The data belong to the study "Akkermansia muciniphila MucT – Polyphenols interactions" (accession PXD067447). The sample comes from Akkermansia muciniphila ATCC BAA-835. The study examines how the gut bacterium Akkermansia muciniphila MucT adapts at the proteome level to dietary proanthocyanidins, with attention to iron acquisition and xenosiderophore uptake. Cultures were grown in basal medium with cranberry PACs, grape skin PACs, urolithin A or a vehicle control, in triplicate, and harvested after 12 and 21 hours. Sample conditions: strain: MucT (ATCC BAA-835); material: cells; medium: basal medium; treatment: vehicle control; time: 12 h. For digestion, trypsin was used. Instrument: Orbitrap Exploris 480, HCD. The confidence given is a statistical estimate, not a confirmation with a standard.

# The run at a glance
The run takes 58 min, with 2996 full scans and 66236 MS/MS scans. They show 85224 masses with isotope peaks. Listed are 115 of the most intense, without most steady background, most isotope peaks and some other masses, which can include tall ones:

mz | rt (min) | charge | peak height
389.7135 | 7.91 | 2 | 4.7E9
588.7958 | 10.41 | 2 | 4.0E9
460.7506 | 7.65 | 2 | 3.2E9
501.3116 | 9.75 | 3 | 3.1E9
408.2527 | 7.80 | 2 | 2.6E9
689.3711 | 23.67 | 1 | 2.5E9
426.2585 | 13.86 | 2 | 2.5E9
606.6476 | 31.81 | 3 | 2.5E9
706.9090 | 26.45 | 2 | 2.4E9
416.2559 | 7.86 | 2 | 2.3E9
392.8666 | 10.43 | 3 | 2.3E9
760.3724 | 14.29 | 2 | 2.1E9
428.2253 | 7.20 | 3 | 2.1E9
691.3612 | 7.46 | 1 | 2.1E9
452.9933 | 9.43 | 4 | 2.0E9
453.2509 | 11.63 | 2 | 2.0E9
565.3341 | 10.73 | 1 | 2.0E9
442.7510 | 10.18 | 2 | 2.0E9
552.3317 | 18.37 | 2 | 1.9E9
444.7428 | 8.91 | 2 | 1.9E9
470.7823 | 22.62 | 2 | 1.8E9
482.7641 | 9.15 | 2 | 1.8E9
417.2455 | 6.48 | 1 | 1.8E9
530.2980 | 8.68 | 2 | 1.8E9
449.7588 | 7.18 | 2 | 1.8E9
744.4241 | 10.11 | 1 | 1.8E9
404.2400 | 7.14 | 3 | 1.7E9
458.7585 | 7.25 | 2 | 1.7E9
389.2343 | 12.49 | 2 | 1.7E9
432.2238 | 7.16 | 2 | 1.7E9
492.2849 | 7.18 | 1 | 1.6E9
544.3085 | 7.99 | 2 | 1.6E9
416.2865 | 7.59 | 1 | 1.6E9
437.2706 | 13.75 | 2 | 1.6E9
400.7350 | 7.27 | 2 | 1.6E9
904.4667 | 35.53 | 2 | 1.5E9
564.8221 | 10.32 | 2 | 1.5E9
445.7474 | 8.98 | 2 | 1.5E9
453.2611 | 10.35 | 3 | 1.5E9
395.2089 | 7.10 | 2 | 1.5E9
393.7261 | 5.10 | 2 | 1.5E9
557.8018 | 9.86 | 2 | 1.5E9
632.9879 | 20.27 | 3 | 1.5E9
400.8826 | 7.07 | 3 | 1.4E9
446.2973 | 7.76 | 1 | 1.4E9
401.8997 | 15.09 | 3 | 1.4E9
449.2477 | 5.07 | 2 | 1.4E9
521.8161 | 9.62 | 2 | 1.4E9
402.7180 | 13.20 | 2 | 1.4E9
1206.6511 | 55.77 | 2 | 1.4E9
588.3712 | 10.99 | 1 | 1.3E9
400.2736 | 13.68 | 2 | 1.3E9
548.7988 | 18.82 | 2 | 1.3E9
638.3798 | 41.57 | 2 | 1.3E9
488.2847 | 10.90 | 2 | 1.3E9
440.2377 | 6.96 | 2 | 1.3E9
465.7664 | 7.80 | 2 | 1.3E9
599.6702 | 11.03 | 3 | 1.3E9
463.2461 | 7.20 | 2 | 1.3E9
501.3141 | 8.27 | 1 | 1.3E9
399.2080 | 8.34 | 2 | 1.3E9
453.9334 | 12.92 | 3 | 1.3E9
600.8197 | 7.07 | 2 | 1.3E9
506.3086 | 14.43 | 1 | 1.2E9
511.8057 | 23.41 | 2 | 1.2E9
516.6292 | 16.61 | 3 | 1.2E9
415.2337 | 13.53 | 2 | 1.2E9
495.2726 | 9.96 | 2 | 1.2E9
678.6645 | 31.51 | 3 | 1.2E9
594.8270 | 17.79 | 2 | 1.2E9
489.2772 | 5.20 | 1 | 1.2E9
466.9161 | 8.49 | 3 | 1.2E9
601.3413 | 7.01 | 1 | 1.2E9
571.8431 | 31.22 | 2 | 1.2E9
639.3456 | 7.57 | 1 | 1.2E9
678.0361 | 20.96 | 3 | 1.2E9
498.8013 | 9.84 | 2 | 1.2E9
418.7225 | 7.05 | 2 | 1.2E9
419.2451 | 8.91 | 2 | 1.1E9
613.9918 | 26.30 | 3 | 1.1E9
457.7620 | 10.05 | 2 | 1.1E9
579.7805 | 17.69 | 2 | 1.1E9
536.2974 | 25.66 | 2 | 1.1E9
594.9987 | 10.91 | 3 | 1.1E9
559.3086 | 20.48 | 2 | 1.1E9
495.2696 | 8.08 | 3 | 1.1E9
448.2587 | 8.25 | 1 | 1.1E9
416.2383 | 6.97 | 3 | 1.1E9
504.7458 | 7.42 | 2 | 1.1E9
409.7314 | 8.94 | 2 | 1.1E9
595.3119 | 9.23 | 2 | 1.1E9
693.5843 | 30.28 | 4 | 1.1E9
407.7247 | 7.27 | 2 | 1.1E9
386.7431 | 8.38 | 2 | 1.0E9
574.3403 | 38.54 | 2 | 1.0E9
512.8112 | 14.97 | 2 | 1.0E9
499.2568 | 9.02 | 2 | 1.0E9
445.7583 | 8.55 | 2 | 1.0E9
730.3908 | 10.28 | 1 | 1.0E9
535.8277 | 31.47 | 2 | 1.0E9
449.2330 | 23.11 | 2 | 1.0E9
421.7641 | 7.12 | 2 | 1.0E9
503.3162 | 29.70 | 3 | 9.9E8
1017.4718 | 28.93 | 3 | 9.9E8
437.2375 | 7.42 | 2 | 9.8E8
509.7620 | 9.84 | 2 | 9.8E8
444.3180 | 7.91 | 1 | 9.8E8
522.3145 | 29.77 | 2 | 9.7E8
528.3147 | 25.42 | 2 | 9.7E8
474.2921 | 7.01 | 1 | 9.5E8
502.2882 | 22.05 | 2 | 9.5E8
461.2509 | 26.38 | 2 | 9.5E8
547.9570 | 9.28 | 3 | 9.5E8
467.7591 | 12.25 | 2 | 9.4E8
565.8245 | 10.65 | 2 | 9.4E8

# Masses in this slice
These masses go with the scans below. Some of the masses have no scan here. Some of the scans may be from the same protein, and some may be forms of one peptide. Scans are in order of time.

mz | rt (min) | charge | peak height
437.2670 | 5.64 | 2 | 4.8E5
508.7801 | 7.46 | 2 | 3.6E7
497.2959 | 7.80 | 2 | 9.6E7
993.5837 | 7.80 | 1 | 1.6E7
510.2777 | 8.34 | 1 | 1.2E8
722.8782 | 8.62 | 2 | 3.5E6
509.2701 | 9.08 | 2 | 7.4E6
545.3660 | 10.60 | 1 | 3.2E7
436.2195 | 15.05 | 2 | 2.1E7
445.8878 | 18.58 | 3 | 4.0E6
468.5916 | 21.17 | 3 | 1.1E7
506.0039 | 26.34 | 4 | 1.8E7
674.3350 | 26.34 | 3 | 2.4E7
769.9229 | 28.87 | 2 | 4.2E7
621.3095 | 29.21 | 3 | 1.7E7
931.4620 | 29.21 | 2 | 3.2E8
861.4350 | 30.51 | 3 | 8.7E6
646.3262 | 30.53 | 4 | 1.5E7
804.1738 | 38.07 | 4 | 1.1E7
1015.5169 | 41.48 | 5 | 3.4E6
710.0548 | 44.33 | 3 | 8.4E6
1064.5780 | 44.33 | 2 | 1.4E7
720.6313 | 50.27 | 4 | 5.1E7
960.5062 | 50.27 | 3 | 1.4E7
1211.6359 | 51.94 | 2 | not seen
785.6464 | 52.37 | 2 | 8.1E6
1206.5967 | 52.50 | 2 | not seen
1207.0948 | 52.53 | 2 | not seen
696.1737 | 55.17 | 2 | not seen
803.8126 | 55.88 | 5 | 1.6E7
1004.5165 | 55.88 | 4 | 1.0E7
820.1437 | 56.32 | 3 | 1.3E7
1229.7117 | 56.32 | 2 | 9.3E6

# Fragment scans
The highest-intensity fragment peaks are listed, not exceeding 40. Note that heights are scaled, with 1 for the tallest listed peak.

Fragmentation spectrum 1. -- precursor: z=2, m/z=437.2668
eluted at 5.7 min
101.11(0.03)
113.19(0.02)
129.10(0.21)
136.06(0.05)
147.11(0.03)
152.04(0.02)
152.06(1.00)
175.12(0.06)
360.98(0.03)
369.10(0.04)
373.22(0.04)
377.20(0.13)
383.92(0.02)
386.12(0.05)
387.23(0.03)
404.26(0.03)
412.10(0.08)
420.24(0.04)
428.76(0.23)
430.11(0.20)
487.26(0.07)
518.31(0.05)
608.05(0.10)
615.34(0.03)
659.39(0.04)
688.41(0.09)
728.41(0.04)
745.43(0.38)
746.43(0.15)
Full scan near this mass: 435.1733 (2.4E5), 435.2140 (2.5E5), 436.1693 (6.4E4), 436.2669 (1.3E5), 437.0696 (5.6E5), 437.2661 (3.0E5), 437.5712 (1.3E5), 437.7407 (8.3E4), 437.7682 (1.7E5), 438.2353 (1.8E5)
Match: KGGINKTR
Assignment confidence: 95%
Protein: Large ribosomal subunit protein bL35 (rpmI, B2ULJ0)
Fragment matches:
101.11,a1
175.12,y1
373.22,y7 2+
404.26,y3
428.76,parent-NH3 2+
518.31,y4
688.41,y6
728.41,y7-NH3
745.43,y7

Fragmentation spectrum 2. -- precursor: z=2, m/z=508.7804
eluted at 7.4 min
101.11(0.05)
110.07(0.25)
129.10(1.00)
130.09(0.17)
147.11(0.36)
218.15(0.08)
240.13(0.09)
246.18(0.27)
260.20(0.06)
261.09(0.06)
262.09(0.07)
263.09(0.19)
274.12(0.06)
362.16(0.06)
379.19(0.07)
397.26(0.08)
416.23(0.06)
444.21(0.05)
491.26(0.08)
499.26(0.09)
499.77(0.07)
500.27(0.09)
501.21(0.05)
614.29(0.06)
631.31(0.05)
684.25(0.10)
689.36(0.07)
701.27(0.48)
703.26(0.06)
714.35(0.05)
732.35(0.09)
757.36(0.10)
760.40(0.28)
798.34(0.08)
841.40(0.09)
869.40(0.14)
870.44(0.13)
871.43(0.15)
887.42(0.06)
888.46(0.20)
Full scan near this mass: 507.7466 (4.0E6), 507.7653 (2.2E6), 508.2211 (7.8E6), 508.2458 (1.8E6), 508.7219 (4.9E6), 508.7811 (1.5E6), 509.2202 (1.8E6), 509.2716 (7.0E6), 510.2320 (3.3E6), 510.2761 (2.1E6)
Match: KQAYEHLK
Assignment confidence: 99%
Protein: 6-phosphofructokinase (Amuc_0210, B2UMA5)
Fragment matches:
101.11,a1
110.07,imm. H
129.10,y1-H2O
130.09,y1-NH3
147.11,y1
240.13,b2-NH3
260.20,y2
379.19,b6 2+
397.26,y3
491.26,b4
499.77,parent-H2O 2+
500.27,parent-NH3 2+
501.21,int(AYEH)
689.36,y5
757.36,b6
760.40,y6
870.44,b7
871.43,y7-NH3
888.46,y7

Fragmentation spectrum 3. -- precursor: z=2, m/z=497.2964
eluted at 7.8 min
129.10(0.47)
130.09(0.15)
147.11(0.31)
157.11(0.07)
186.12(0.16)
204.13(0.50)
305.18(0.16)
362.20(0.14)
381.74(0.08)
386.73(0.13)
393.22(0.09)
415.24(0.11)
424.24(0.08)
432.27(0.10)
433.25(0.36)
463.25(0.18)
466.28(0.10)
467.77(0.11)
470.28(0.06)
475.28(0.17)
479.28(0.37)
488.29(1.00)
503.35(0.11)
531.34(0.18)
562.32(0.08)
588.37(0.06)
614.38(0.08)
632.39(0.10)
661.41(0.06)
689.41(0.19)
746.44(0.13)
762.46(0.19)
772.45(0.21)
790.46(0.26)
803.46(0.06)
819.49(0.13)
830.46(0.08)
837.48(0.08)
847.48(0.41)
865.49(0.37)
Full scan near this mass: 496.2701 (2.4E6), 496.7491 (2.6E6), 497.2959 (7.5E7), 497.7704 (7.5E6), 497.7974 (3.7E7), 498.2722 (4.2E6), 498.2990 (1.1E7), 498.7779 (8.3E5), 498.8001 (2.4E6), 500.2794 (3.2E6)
Match: RFKVTGTGK
Assignment confidence: 99%
Protein: Large ribosomal subunit protein bL35 (rpmI, B2ULJ0)
Fragment matches:
129.10,y1-H2O
130.09,y1-NH3
147.11,y1
186.12,y2-H2O
204.13,y2
305.18,y3
362.20,y4
386.73,b7-H2O 2+
415.24,b3-NH3
424.24,b8 2+
432.27,b3
463.25,y5
488.29,parent-H2O 2+
503.35,a4
531.34,b4
562.32,y6
614.38,b5-H2O
632.39,b5
661.41,a6
689.41,b6
762.46,a7
772.45,b7-H2O
790.46,b7
830.46,b8-NH3
837.48,y8
847.48,b8

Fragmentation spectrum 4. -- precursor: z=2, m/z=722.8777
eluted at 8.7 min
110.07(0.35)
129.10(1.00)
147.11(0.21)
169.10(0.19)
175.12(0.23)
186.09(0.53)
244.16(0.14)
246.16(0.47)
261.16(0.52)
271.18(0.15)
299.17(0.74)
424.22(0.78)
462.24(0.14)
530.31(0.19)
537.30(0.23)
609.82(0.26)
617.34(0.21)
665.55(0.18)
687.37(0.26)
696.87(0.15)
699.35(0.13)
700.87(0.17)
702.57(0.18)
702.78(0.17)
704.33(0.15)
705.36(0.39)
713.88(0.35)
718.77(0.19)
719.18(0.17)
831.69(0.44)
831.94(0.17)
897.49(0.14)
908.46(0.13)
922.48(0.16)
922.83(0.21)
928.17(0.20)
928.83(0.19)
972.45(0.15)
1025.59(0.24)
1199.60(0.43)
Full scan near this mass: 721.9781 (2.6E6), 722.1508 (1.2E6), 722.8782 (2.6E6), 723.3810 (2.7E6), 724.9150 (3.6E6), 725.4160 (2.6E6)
Match: LITQENSGRAEAR
Assignment confidence: 45%
Protein: Glycosyl transferase family 2 (Amuc_0941, B2UQN8), if the peptide is right
Fragment matches:
175.12,y1
246.16,y2
713.88,parent-H2O 2+
972.45,y9-NH3
1199.60,b11

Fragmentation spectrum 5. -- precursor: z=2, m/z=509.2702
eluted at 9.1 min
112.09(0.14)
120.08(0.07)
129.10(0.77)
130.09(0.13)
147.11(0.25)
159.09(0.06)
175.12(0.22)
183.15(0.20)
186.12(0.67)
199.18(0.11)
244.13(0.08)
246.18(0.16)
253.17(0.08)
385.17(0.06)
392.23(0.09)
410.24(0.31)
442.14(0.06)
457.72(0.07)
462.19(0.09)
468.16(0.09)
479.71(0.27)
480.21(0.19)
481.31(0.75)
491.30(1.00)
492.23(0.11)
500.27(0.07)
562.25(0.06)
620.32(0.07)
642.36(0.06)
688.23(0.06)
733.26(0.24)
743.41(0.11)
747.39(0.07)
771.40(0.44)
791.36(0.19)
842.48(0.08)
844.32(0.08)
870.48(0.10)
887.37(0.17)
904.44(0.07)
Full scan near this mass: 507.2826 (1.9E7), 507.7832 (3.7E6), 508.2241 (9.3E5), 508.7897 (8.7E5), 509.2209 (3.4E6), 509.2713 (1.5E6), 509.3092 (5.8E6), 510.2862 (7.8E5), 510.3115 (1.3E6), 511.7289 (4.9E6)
Match: LITQENSGR
Assignment confidence: 90%
Protein: Glycosyl transferase family 2 (Amuc_0941, B2UQN8)
Fragment matches:
112.09,imm. R-NH3
175.12,y1
199.18,a2
500.27,parent-H2O 2+
562.25,y5
791.36,y7
904.44,y8

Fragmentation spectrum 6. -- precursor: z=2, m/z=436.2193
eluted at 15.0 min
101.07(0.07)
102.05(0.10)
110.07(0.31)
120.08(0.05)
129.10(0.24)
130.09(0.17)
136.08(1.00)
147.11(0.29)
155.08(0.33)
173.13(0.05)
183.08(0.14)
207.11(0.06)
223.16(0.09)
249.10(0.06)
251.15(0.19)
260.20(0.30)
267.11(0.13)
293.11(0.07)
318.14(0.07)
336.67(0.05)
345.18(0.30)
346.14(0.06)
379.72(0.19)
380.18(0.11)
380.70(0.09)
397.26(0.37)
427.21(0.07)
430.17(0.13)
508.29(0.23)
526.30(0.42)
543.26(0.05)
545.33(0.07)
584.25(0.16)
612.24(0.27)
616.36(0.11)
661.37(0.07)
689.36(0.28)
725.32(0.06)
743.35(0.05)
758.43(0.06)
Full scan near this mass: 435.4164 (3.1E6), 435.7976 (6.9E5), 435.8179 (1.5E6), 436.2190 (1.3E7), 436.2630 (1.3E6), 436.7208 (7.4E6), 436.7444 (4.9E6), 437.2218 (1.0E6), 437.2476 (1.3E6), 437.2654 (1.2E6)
Compared with scan 2, this peptide measures about 145.12 Da lighter. Shared peaks include that scan's y1, y2, y3 and y5. Moved by the same mass: that scan's b4 to 346.14 (b3 here), b6 to 612.24 (b5 here), b7 to 725.32 (b6 here).
Match: (pyro)-QAYEHLK
Assignment confidence: 99%
Protein: 6-phosphofructokinase (Amuc_0210, B2UMA5)
Fragment matches:
101.07,imm. Q
102.05,imm. E
110.07,imm. H
129.10,y1-H2O
130.09,y1-NH3
136.08,imm. Y
147.11,y1
155.08,a2
183.08,b2
223.16,int(HL-CO)
249.10,int(EH-H2O)
251.15,int(HL)
260.20,y2
267.11,int(EH)
293.11,int(YE)
318.14,a3
336.67,y5-NH3 2+
345.18,y5 2+
346.14,b3
380.70,y6 2+
397.26,y3
427.21,parent-H2O 2+
430.17,int(YEH)
508.29,y4-H2O
526.30,y4
543.26,int(YEHL)
584.25,a5
612.24,b5
689.36,y5
725.32,b6

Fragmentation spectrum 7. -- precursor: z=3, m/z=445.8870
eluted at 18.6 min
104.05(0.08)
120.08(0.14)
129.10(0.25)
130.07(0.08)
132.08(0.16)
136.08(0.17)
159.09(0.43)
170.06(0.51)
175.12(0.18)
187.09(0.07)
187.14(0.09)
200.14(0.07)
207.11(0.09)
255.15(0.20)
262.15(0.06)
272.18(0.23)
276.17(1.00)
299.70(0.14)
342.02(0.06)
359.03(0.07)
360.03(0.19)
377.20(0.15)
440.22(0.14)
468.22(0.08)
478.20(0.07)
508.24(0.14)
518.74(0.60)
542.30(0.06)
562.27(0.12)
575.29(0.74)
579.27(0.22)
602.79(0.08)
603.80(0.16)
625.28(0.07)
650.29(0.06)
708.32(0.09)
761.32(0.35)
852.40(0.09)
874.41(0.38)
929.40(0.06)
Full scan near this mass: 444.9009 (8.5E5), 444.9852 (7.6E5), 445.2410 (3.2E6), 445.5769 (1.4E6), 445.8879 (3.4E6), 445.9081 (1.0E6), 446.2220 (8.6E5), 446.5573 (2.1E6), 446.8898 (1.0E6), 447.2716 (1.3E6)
Match: WLTERAGMDTR
Assignment confidence: 99%
Protein: 6-phosphofructokinase (Amuc_0210, B2UMA5)
Fragment matches:
104.05,imm. M
159.09,imm. W
175.12,y1
272.18,a2
276.17,y2
440.22,parent-NH3 3+
468.22,y8 2+
518.74,y9 2+
575.29,y10 2+
650.29,y6
Likely also present: KREVLEAMMAR (3+), giving y3 377.20, y4 508.24, y5 579.27, y6 708.32

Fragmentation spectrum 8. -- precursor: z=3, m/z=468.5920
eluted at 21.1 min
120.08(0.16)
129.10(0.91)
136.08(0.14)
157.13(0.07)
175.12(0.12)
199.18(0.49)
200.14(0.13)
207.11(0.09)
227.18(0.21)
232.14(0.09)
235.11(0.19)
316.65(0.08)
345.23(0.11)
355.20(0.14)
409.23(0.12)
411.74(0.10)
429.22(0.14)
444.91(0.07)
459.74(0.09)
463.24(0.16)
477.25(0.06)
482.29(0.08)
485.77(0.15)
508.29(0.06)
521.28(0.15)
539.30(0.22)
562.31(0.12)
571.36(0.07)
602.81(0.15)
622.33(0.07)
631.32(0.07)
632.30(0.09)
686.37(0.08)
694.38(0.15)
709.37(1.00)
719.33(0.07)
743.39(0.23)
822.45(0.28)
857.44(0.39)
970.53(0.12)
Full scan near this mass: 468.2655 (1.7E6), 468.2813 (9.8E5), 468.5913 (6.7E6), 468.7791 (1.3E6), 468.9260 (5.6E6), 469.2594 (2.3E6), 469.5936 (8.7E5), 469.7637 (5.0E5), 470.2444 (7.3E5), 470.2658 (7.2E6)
Match: AKYAINGFGHIGR
Assignment confidence: 75%
Fragment matches:
120.08,imm. F
136.08,imm. Y
175.12,y1
200.14,b2
232.14,y2
345.23,y3
429.22,y8 2+
444.91,y12 3+
477.25,y9-NH3 2+
482.29,y4
485.77,y9 2+
521.28,y10 2+
539.30,y5
602.81,y11 2+
686.37,y6
743.39,y7
857.44,y8
970.53,y9

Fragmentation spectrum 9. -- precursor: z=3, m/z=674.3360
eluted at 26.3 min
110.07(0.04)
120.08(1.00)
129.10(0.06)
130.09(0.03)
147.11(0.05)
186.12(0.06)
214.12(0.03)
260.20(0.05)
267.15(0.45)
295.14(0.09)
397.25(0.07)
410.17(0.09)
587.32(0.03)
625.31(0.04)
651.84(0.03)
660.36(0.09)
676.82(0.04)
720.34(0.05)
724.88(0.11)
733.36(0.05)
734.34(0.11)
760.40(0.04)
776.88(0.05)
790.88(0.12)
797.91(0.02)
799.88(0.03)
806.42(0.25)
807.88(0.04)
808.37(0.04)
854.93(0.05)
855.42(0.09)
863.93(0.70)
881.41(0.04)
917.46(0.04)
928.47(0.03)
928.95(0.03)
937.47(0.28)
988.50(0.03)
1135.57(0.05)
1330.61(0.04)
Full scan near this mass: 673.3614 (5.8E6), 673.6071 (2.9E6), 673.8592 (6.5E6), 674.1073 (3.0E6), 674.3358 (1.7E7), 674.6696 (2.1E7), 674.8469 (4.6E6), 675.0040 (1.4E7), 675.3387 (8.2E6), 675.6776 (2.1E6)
Against scan 2, this peptide measures about 1004.44 Da heavier. Recurring here: that scan's y1, y2, y3 and y6. Shifted by that mass, divided by the ion's charge: that scan's b6 2+ to 881.41 (b13 2+ here).
Match: FFDYEFRKQAYEHLK
Assignment confidence: 99%
Protein: 6-phosphofructokinase (Amuc_0210, B2UMA5)
Fragment matches:
110.07,imm. H
120.08,imm. F
129.10,y1-H2O
130.09,y1-NH3
147.11,y1
260.20,y2
267.15,a2
295.14,b2
397.25,y3
410.17,b3
625.31,y14 3+
660.36,y10 2+
724.88,y11 2+
760.40,y6
806.42,y12 2+
854.93,y13-H2O 2+
855.42,y13-NH3 2+
863.93,y13 2+
881.41,b13 2+
928.47,y14-H2O 2+
937.47,y14 2+

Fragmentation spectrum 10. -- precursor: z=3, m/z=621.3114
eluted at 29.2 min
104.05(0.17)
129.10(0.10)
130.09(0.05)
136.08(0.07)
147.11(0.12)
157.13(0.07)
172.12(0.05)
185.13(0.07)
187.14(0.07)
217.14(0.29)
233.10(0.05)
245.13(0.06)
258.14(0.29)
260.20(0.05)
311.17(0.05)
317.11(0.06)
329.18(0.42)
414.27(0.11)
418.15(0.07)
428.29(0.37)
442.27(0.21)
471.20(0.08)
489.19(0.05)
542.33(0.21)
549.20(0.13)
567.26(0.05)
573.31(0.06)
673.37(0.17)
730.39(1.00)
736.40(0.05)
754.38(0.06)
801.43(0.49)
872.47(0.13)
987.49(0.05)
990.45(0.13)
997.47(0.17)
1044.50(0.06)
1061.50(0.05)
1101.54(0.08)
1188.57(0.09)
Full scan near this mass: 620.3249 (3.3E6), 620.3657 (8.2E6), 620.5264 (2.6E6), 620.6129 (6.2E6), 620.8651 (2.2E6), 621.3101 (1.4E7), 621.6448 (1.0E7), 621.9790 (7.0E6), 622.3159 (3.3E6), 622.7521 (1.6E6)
Match: SGIAIMTSGGDAAGMNPAIK
Assignment confidence: 99%
Protein: 6-phosphofructokinase (Amuc_0210, B2UMA5)
Fragment matches:
104.05,imm. M
129.10,y1-H2O
130.09,y1-NH3
147.11,y1
157.13,int(IA-CO)
185.13,int(IA)
217.14,int(IM-CO)
233.10,int(MT)
245.13,int(IM)
258.14,b3
260.20,y2
311.17,b4-H2O
317.11,int(SGGD)
329.18,b4
414.27,a5
428.29,y4
442.27,b5
542.33,y5
573.31,b6
673.37,y6
730.39,y7
801.43,y8
872.47,y9
987.49,y10
990.45,b11
1044.50,y11
1061.50,b12
1101.54,y12
1188.57,y13

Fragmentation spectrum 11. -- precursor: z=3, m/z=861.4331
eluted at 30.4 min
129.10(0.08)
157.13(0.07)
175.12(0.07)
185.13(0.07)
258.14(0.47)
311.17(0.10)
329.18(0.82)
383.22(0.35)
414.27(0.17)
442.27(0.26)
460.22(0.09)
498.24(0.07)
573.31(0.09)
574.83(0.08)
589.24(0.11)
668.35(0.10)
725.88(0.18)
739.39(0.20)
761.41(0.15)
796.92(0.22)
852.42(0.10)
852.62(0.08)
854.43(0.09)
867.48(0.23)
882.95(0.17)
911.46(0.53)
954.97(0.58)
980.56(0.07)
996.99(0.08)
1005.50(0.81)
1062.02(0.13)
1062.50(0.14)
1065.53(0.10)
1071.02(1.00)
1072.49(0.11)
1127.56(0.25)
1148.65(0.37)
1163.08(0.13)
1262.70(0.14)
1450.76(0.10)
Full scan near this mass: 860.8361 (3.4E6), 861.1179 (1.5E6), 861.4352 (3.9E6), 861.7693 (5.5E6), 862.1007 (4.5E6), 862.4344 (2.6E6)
Compared with scan 10, this peptide measures about 720.37 Da heavier. Recurring here: scan 10's b3, b4, b5 and b6. Shifted by that mass: that scan's y1 to 867.48 (y8 here), y2 to 980.56 (y9 here), y4 to 1148.65 (y11 here), y5 to 1262.70 (y12 here), y7 to 1450.76 (y14 here).
Match: SGIAIMTSGGDAAGMNPAIKAAVDHAR
Assignment confidence: 99%
Protein: 6-phosphofructokinase (Amuc_0210, B2UMA5)
Fragment matches:
157.13,int(IA-CO)
175.12,y1
185.13,int(IA)
258.14,b3
311.17,b4-H2O
329.18,b4
383.22,y3
414.27,a5
442.27,b5
498.24,y4
573.31,b6
574.83,y11 2+
668.35,y6
725.88,y14 2+
739.39,y7
761.41,y15 2+
796.92,y16 2+
854.43,y17 2+
867.48,y8
882.95,y18 2+
911.46,y19 2+
954.97,y20 2+
980.56,y9
996.99,y21-NH3 2+
1005.50,y21 2+
1062.02,y22-H2O 2+
1062.50,y22-NH3 2+
1071.02,y22 2+
1127.56,y23 2+
1148.65,y11
1163.08,y24 2+
1262.70,y12
1450.76,y14

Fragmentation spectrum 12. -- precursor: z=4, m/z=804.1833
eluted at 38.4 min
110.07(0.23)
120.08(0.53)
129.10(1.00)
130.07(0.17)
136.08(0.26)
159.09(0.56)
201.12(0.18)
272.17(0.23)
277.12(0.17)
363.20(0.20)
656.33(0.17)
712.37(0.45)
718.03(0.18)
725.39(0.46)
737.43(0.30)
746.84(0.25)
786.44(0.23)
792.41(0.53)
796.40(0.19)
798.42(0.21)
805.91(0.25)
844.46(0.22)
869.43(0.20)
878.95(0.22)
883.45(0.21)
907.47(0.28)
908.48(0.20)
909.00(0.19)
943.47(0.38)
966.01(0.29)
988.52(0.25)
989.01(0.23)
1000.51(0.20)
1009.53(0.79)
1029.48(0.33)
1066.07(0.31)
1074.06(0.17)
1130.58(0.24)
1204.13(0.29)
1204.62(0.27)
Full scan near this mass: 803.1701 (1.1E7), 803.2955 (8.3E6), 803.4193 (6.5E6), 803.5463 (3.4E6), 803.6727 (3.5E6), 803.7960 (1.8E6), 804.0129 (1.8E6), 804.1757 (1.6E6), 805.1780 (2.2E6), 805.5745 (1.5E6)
Match: no confident match

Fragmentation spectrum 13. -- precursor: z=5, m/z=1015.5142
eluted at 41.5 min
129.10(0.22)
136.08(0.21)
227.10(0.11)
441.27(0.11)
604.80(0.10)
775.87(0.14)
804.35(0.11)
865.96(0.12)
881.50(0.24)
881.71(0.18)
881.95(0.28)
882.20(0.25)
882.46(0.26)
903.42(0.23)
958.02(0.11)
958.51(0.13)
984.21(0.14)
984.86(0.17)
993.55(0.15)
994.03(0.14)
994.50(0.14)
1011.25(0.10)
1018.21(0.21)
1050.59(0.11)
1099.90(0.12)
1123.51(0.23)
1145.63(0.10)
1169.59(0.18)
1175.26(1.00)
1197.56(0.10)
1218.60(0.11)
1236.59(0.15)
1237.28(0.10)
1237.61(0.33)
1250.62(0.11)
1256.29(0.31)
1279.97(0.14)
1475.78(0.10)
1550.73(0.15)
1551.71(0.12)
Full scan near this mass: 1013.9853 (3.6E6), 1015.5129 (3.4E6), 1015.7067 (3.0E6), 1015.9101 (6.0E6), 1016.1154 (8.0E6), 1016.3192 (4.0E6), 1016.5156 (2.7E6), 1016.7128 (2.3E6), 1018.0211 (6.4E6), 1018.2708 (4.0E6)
Match: unassigned

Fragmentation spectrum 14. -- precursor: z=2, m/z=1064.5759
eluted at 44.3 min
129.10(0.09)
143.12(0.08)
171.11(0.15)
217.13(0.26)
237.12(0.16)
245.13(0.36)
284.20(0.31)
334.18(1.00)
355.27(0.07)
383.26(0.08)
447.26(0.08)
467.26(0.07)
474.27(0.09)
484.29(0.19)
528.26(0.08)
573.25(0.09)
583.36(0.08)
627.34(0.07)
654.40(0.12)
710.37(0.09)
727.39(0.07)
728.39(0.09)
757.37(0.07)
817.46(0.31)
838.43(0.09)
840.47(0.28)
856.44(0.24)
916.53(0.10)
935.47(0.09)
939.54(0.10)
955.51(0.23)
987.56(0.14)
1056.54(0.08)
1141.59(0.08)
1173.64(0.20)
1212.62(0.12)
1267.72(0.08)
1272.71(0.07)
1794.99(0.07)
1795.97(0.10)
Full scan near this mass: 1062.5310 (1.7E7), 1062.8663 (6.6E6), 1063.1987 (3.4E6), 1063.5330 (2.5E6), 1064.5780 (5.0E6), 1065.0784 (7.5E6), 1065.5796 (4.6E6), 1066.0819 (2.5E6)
Match: VALVDETQVWAVKQNLPFA
Assignment confidence: 99%
Protein: Large ribosomal subunit protein bL35 (rpmI, B2ULJ0)
Fragment matches:
143.12,a2
171.11,b2
217.13,int(PF-CO)
237.12,y2
245.13,int(PF)
284.20,b3
334.18,y3
355.27,a4
383.26,b4
447.26,y4
484.29,int(KQNL)
627.34,b6
710.37,b7-H2O
817.46,y7
838.43,b8-H2O
856.44,b8
916.53,y8
955.51,b9
987.56,y9
1141.59,b10
1173.64,y10
1212.62,b11
1272.71,y11
1794.99,b16

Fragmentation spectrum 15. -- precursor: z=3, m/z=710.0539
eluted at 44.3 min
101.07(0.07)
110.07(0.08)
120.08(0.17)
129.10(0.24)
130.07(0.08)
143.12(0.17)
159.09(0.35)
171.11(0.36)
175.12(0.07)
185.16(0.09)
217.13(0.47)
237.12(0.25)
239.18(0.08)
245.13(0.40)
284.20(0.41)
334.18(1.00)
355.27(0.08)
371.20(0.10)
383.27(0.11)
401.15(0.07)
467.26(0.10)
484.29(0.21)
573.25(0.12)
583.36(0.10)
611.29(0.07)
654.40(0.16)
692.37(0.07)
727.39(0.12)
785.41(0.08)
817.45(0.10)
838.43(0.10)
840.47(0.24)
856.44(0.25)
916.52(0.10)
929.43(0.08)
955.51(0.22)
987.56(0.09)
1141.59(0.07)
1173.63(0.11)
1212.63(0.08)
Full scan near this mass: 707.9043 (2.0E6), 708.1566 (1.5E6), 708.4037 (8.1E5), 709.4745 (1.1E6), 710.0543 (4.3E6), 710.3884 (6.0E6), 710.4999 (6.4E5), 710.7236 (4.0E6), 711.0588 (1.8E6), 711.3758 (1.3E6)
Same neutral mass as scan 14, at another charge and at about the same time. Shared peaks include that scan's b10, b11, y2, y3, y7, y8, y9 and y10.
Match: VALVDETQVWAVKQNLPFA
Assignment confidence: 99%
Protein: Large ribosomal subunit protein bL35 (rpmI, B2ULJ0)
Fragment matches:
101.07,imm. Q
120.08,imm. F
143.12,a2
159.09,imm. W
171.11,b2
217.13,int(PF-CO)
237.12,y2
245.13,int(PF)
284.20,b3
334.18,y3
355.27,a4
371.20,int(KQN)
383.27,b4
484.29,int(KQNL)
692.37,y12-NH3 2+
817.45,y7
838.43,b8-H2O
856.44,b8
916.52,y8
955.51,b9
987.56,y9
1141.59,b10
1173.63,y10
1212.63,b11

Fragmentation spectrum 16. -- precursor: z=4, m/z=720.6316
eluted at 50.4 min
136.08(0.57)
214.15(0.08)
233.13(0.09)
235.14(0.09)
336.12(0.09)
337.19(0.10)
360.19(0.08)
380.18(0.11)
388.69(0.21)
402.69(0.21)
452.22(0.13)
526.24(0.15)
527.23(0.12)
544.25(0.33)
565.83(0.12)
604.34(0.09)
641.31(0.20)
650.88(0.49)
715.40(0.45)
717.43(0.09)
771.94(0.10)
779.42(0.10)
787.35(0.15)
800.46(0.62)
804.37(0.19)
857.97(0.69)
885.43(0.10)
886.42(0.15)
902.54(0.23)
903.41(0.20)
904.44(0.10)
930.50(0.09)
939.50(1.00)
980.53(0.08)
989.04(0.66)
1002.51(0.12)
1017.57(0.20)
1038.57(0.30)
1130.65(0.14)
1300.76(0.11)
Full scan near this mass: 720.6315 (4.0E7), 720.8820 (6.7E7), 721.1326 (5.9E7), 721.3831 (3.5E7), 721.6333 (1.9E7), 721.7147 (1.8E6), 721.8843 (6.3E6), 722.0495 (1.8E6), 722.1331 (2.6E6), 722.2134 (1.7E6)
Match: QLGMNPYVVYDGLEGLIDGKIKEATR
Assignment confidence: 99%
Protein: 6-phosphofructokinase (Amuc_0210, B2UMA5)
Fragment matches:
136.08,imm. Y
214.15,a2
336.12,int(YDG)
360.19,int(PYV)
526.24,b5-H2O
527.23,b5-NH3
544.25,b5
565.83,y10 2+
604.34,y5
641.31,b6
650.88,y12 2+
715.40,y13 2+
717.43,y6
771.94,y14 2+
779.42,y21 3+
787.35,b7-NH3
800.46,y15 2+
804.37,b7
857.97,y16 2+
885.43,b8-H2O
886.42,b8-NH3
902.54,y8
930.50,y17-H2O 2+
939.50,y17 2+
989.04,y18 2+
1002.51,b9
1017.57,y9
1038.57,y19 2+
1130.65,y10
1300.76,y12

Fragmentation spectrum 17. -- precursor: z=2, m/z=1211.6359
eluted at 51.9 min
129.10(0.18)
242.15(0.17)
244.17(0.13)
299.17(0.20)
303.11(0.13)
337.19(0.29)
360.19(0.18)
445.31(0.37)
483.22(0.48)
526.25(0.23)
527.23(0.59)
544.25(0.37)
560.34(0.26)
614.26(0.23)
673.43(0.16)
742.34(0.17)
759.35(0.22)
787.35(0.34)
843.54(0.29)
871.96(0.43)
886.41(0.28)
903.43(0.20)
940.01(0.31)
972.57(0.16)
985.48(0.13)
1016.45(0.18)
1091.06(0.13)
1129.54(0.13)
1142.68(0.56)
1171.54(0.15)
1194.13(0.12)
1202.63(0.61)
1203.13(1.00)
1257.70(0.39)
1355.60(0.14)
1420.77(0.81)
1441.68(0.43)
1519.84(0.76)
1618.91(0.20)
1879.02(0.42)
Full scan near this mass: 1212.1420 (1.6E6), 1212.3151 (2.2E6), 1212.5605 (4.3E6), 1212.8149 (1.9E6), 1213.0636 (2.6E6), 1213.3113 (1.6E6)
Match: QLGMNPYVVYDGLEGLIDGKIK
Assignment confidence: 99%
Protein: 6-phosphofructokinase (Amuc_0210, B2UMA5)
Fragment matches:
129.10,y1-H2O
242.15,b2
299.17,b3
303.11,int(GMN)
360.19,int(PYV)
445.31,y4
526.25,b5-H2O
527.23,b5-NH3
544.25,b5
560.34,y5
673.43,y6
787.35,b7-NH3
886.41,b8-NH3
903.43,b8
940.01,y17 2+
972.57,y9
985.48,b9-NH3
1091.06,y20 2+
1142.68,y11
1202.63,parent-H2O 2+
1203.13,parent-NH3 2+
1257.70,y12
1420.77,y13
1519.84,y14
1618.91,y15
1879.02,y17

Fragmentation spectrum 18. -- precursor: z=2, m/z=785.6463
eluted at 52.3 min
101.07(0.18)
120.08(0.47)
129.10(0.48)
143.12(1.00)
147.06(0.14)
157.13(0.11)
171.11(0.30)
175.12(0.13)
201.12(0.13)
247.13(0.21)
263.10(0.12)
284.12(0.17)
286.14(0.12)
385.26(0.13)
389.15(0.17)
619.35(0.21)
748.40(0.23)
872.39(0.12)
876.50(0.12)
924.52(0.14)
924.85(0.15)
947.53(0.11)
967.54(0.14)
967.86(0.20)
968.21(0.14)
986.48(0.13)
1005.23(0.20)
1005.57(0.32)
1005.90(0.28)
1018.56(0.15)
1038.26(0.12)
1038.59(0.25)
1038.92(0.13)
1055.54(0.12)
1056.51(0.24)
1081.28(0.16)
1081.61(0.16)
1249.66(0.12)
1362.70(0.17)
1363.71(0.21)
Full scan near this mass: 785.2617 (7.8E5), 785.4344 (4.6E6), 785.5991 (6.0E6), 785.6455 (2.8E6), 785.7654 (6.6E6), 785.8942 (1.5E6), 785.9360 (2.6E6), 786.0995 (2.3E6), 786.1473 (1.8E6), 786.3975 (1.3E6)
Match: unknown

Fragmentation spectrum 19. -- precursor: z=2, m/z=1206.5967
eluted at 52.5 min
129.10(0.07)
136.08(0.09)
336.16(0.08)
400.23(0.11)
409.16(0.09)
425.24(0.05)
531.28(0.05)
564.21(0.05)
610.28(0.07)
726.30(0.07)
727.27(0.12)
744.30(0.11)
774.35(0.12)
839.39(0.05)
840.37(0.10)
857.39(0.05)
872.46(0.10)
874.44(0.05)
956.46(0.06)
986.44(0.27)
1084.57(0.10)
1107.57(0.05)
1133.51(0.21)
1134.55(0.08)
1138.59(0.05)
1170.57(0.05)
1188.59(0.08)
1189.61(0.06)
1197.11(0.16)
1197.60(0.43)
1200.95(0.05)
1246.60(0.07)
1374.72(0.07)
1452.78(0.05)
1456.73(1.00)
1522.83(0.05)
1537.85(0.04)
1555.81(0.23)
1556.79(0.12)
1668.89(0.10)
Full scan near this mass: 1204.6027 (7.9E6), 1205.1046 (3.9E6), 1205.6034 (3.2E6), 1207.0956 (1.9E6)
Match: TAYMNYIVPLLFPDNEMPAGR
Assignment confidence: 99%
Protein: Glycosyl transferase family 2 (Amuc_0941, B2UQN8)
Fragment matches:
136.08,imm. Y
336.16,b3
400.23,y4
409.16,int(YMN)
531.28,y5
564.21,b5-NH3
726.30,b6-H2O
727.27,b6-NH3
744.30,b6
774.35,y7
839.39,b7-H2O
840.37,b7-NH3
857.39,b7
956.46,b8
986.44,y9
1133.51,y10
1197.60,parent-H2O 2+
1246.60,y11
1456.73,y13
1555.81,y14
1668.89,y15

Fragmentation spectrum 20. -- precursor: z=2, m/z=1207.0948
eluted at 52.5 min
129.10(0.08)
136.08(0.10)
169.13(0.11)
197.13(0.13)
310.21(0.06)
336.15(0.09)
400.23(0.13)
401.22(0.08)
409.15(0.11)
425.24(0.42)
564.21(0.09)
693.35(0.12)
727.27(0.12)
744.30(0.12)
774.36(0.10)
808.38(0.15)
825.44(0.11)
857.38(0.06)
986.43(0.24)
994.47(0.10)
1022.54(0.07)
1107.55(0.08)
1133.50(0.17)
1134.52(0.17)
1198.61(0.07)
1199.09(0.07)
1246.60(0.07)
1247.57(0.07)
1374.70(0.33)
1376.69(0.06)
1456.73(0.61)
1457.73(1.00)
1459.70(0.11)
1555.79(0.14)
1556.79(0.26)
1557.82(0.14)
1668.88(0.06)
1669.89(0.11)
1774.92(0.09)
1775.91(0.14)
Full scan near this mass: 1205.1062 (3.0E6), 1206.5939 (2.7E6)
Match: TAYMNYIVPLLFPDNEMPAGR isolated at M+1
Assignment confidence: 90%
Protein: Glycosyl transferase family 2 (Amuc_0941, B2UQN8)
Fragment matches:
136.08,imm. Y
310.21,int(IVP)
336.15,b3
400.23,y4
409.15,int(YMN)
564.21,b5-NH3
727.27,b6-NH3
744.30,b6
774.36,y7
857.38,b7
986.43,y9
1133.50,y10
1456.73,y13
1457.73,y13 13C
1555.79,y14
1556.79,y14 13C
1668.88,y15
1669.89,y15 13C

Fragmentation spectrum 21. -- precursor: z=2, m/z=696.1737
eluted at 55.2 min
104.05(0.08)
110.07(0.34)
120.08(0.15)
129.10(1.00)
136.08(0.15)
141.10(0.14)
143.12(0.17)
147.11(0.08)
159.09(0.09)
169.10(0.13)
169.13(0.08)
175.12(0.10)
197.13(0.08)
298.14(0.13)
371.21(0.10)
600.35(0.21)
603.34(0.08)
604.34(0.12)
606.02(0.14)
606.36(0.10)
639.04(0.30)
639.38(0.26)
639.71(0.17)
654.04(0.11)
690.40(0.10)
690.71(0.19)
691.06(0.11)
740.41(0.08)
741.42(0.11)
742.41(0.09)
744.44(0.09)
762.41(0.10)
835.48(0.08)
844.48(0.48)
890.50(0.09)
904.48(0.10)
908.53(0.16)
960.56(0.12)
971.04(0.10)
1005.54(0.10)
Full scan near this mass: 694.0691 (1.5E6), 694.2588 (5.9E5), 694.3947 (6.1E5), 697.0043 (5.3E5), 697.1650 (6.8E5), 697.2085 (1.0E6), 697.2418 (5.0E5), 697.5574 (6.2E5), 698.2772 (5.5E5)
Match: no peptide assigned

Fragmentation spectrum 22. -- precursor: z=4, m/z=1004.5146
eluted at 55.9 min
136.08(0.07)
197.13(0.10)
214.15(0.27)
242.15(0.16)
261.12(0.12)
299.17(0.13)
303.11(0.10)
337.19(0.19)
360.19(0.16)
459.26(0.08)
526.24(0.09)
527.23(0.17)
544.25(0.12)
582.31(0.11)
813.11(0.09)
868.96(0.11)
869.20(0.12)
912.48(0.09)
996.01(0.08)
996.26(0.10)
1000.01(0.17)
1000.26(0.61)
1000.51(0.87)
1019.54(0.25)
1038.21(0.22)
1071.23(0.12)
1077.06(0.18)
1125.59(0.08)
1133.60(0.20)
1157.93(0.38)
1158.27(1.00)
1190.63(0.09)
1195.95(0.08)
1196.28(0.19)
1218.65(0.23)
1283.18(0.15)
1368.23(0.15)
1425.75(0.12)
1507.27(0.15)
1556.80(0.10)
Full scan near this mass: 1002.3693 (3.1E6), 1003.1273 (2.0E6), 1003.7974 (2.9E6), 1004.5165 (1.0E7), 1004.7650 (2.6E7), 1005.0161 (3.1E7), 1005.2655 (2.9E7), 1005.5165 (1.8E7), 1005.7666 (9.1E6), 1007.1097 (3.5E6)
Against scan 16, the neutral mass is about 1135.53 Da heavier. Shared peaks include scan 16's b5. Moved by the same mass, divided by the ion's charge: scan 16's y10 2+ to 1133.60 (y19 2+ here), y12 2+ to 1218.65 (y21 2+ here), y13 2+ to 1283.18 (y22 2+ here), y15 2+ to 1368.23 (y24 2+ here), y16 2+ to 1425.75 (y25 2+ here).
Match: QLGMNPYVVYDGLEGLIDGKIKEATRELTNDMIYR
Assignment confidence: 90%
Protein: 6-phosphofructokinase (Amuc_0210, B2UMA5)
Fragment matches:
136.08,imm. Y
214.15,a2
242.15,b2
261.12,int(PY)
299.17,b3
303.11,int(GMN)
360.19,int(PYV)
459.26,int(PYVV)
526.24,b5-H2O
527.23,b5-NH3
544.25,b5
582.31,y4
912.48,y24 3+
1000.01,parent-H2O 4+
1000.26,parent-NH3 4+
1000.51,parent-NH3 4+ 13C
1019.54,y17 2+
1038.21,y27 3+
1071.23,y28 3+
1077.06,y18 2+
1125.59,y29 3+
1133.60,y19 2+
1157.93,y30 3+
1158.27,y30 3+ 13C
1195.95,y31 3+
1196.28,y31 3+ 13C
1218.65,y21 2+
1283.18,y22 2+
1368.23,y24 2+
1425.75,y25 2+
1507.27,y26 2+
1556.80,y27 2+

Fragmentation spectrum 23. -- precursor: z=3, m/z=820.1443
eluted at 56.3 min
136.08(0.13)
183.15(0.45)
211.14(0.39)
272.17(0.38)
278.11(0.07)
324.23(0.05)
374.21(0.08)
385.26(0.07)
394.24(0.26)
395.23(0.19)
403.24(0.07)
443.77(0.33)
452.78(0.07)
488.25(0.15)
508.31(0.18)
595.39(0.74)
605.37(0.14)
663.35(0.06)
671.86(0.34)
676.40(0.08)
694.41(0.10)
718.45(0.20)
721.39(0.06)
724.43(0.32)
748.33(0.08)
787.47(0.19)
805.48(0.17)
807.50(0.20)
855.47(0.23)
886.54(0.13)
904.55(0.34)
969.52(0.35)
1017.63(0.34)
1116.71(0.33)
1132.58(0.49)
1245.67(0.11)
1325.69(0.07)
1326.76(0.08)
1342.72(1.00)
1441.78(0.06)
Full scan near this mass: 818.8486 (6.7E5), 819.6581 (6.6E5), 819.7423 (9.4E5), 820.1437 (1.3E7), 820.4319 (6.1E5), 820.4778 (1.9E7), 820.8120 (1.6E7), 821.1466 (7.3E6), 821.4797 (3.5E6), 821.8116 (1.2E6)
Match: PLPSPLISVIVPIYNMEPLLPR
Assignment confidence: 99%
Protein: Glycosyl transferase family 2 (Amuc_0941, B2UQN8)
Fragment matches:
136.08,imm. Y
183.15,a2
211.14,b2
272.17,y2
278.11,int(YN)
324.23,int(PLI)
374.21,int(PIY)
385.26,y3
395.23,b4
488.25,int(PIYN)
508.31,int(PSPLI)
595.39,y5
605.37,b6
663.35,y11-NH3 2+
671.86,y11 2+
718.45,b7
721.39,y12 2+
724.43,y6
748.33,int(PIYNME)
787.47,b8-H2O
805.48,b8
855.47,y7
886.54,b9-H2O
904.55,b9
969.52,y8
1017.63,b10
1116.71,b11
1132.58,y9
1245.67,y10
1325.69,y11-NH3
1342.72,y11
1441.78,y12

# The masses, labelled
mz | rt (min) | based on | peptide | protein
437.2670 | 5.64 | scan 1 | KGGINKTR | rpmI
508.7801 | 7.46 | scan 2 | KQAYEHLK | 6-phosphofructokinase (B2UMA5)
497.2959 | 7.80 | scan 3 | RFKVTGTGK | rpmI
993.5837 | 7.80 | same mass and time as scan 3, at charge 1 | RFKVTGTGK | rpmI
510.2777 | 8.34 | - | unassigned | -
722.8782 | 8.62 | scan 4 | LITQENSGRAEAR (only a guess) | Glycosyl transferase family 2 (B2UQN8), if the peptide is right
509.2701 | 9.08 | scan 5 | LITQENSGR | Glycosyl transferase family 2 (B2UQN8)
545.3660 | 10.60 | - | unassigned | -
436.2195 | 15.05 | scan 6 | (pyro)-QAYEHLK | 6-phosphofructokinase (B2UMA5)
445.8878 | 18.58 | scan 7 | WLTERAGMDTR | 6-phosphofructokinase (B2UMA5)
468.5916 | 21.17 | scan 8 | AKYAINGFGHIGR (uncertain) | -
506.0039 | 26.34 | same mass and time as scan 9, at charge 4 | FFDYEFRKQAYEHLK | 6-phosphofructokinase (B2UMA5)
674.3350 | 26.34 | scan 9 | FFDYEFRKQAYEHLK | 6-phosphofructokinase (B2UMA5)
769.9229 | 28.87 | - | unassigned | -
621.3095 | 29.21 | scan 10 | SGIAIMTSGGDAAGMNPAIK | 6-phosphofructokinase (B2UMA5)
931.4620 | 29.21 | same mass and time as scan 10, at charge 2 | SGIAIMTSGGDAAGMNPAIK | 6-phosphofructokinase (B2UMA5)
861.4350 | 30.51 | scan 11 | SGIAIMTSGGDAAGMNPAIKAAVDHAR | 6-phosphofructokinase (B2UMA5)
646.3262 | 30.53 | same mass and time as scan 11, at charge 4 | SGIAIMTSGGDAAGMNPAIKAAVDHAR | 6-phosphofructokinase (B2UMA5)
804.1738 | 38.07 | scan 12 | unassigned | -
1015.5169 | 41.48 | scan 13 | unassigned | -
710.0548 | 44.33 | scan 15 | VALVDETQVWAVKQNLPFA | rpmI
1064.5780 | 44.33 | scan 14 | VALVDETQVWAVKQNLPFA | rpmI
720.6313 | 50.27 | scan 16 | QLGMNPYVVYDGLEGLIDGKIKEATR | 6-phosphofructokinase (B2UMA5)
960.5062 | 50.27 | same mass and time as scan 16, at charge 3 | QLGMNPYVVYDGLEGLIDGKIKEATR | 6-phosphofructokinase (B2UMA5)
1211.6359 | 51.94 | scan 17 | QLGMNPYVVYDGLEGLIDGKIK | 6-phosphofructokinase (B2UMA5)
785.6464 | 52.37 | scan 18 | unassigned | -
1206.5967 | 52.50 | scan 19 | TAYMNYIVPLLFPDNEMPAGR | Glycosyl transferase family 2 (B2UQN8)
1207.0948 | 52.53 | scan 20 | TAYMNYIVPLLFPDNEMPAGR isolated at M+1 | Glycosyl transferase family 2 (B2UQN8)
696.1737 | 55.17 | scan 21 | unassigned | -
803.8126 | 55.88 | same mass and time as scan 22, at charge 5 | QLGMNPYVVYDGLEGLIDGKIKEATRELTNDMIYR | 6-phosphofructokinase (B2UMA5)
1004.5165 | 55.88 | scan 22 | QLGMNPYVVYDGLEGLIDGKIKEATRELTNDMIYR | 6-phosphofructokinase (B2UMA5)
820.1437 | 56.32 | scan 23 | PLPSPLISVIVPIYNMEPLLPR | Glycosyl transferase family 2 (B2UQN8)
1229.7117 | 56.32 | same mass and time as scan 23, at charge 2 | PLPSPLISVIVPIYNMEPLLPR | Glycosyl transferase family 2 (B2UQN8)

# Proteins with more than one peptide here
- Scans 1, 3, 14 and 15: 3 peptides of Large ribosomal subunit protein bL35 (rpmI, B2ULJ0). These scans cover residues 4-11, 17-25 and 51-69 of its 69 residues.
- Scans 2, 6, 7, 9, 10, 11, 16, 17 and 22: 9 peptides of 6-phosphofructokinase (Amuc_0210, B2UMA5). These scans cover residues 2-63, 76-90 and 234-244 of its 320 residues.
- Scans 5, 19, 20 and 23: 3 peptides of Glycosyl transferase family 2 (Amuc_0941, B2UQN8). These scans cover residues 2-23, 65-73 and 269-289 of its 376 residues. Scan 4 may belong here too.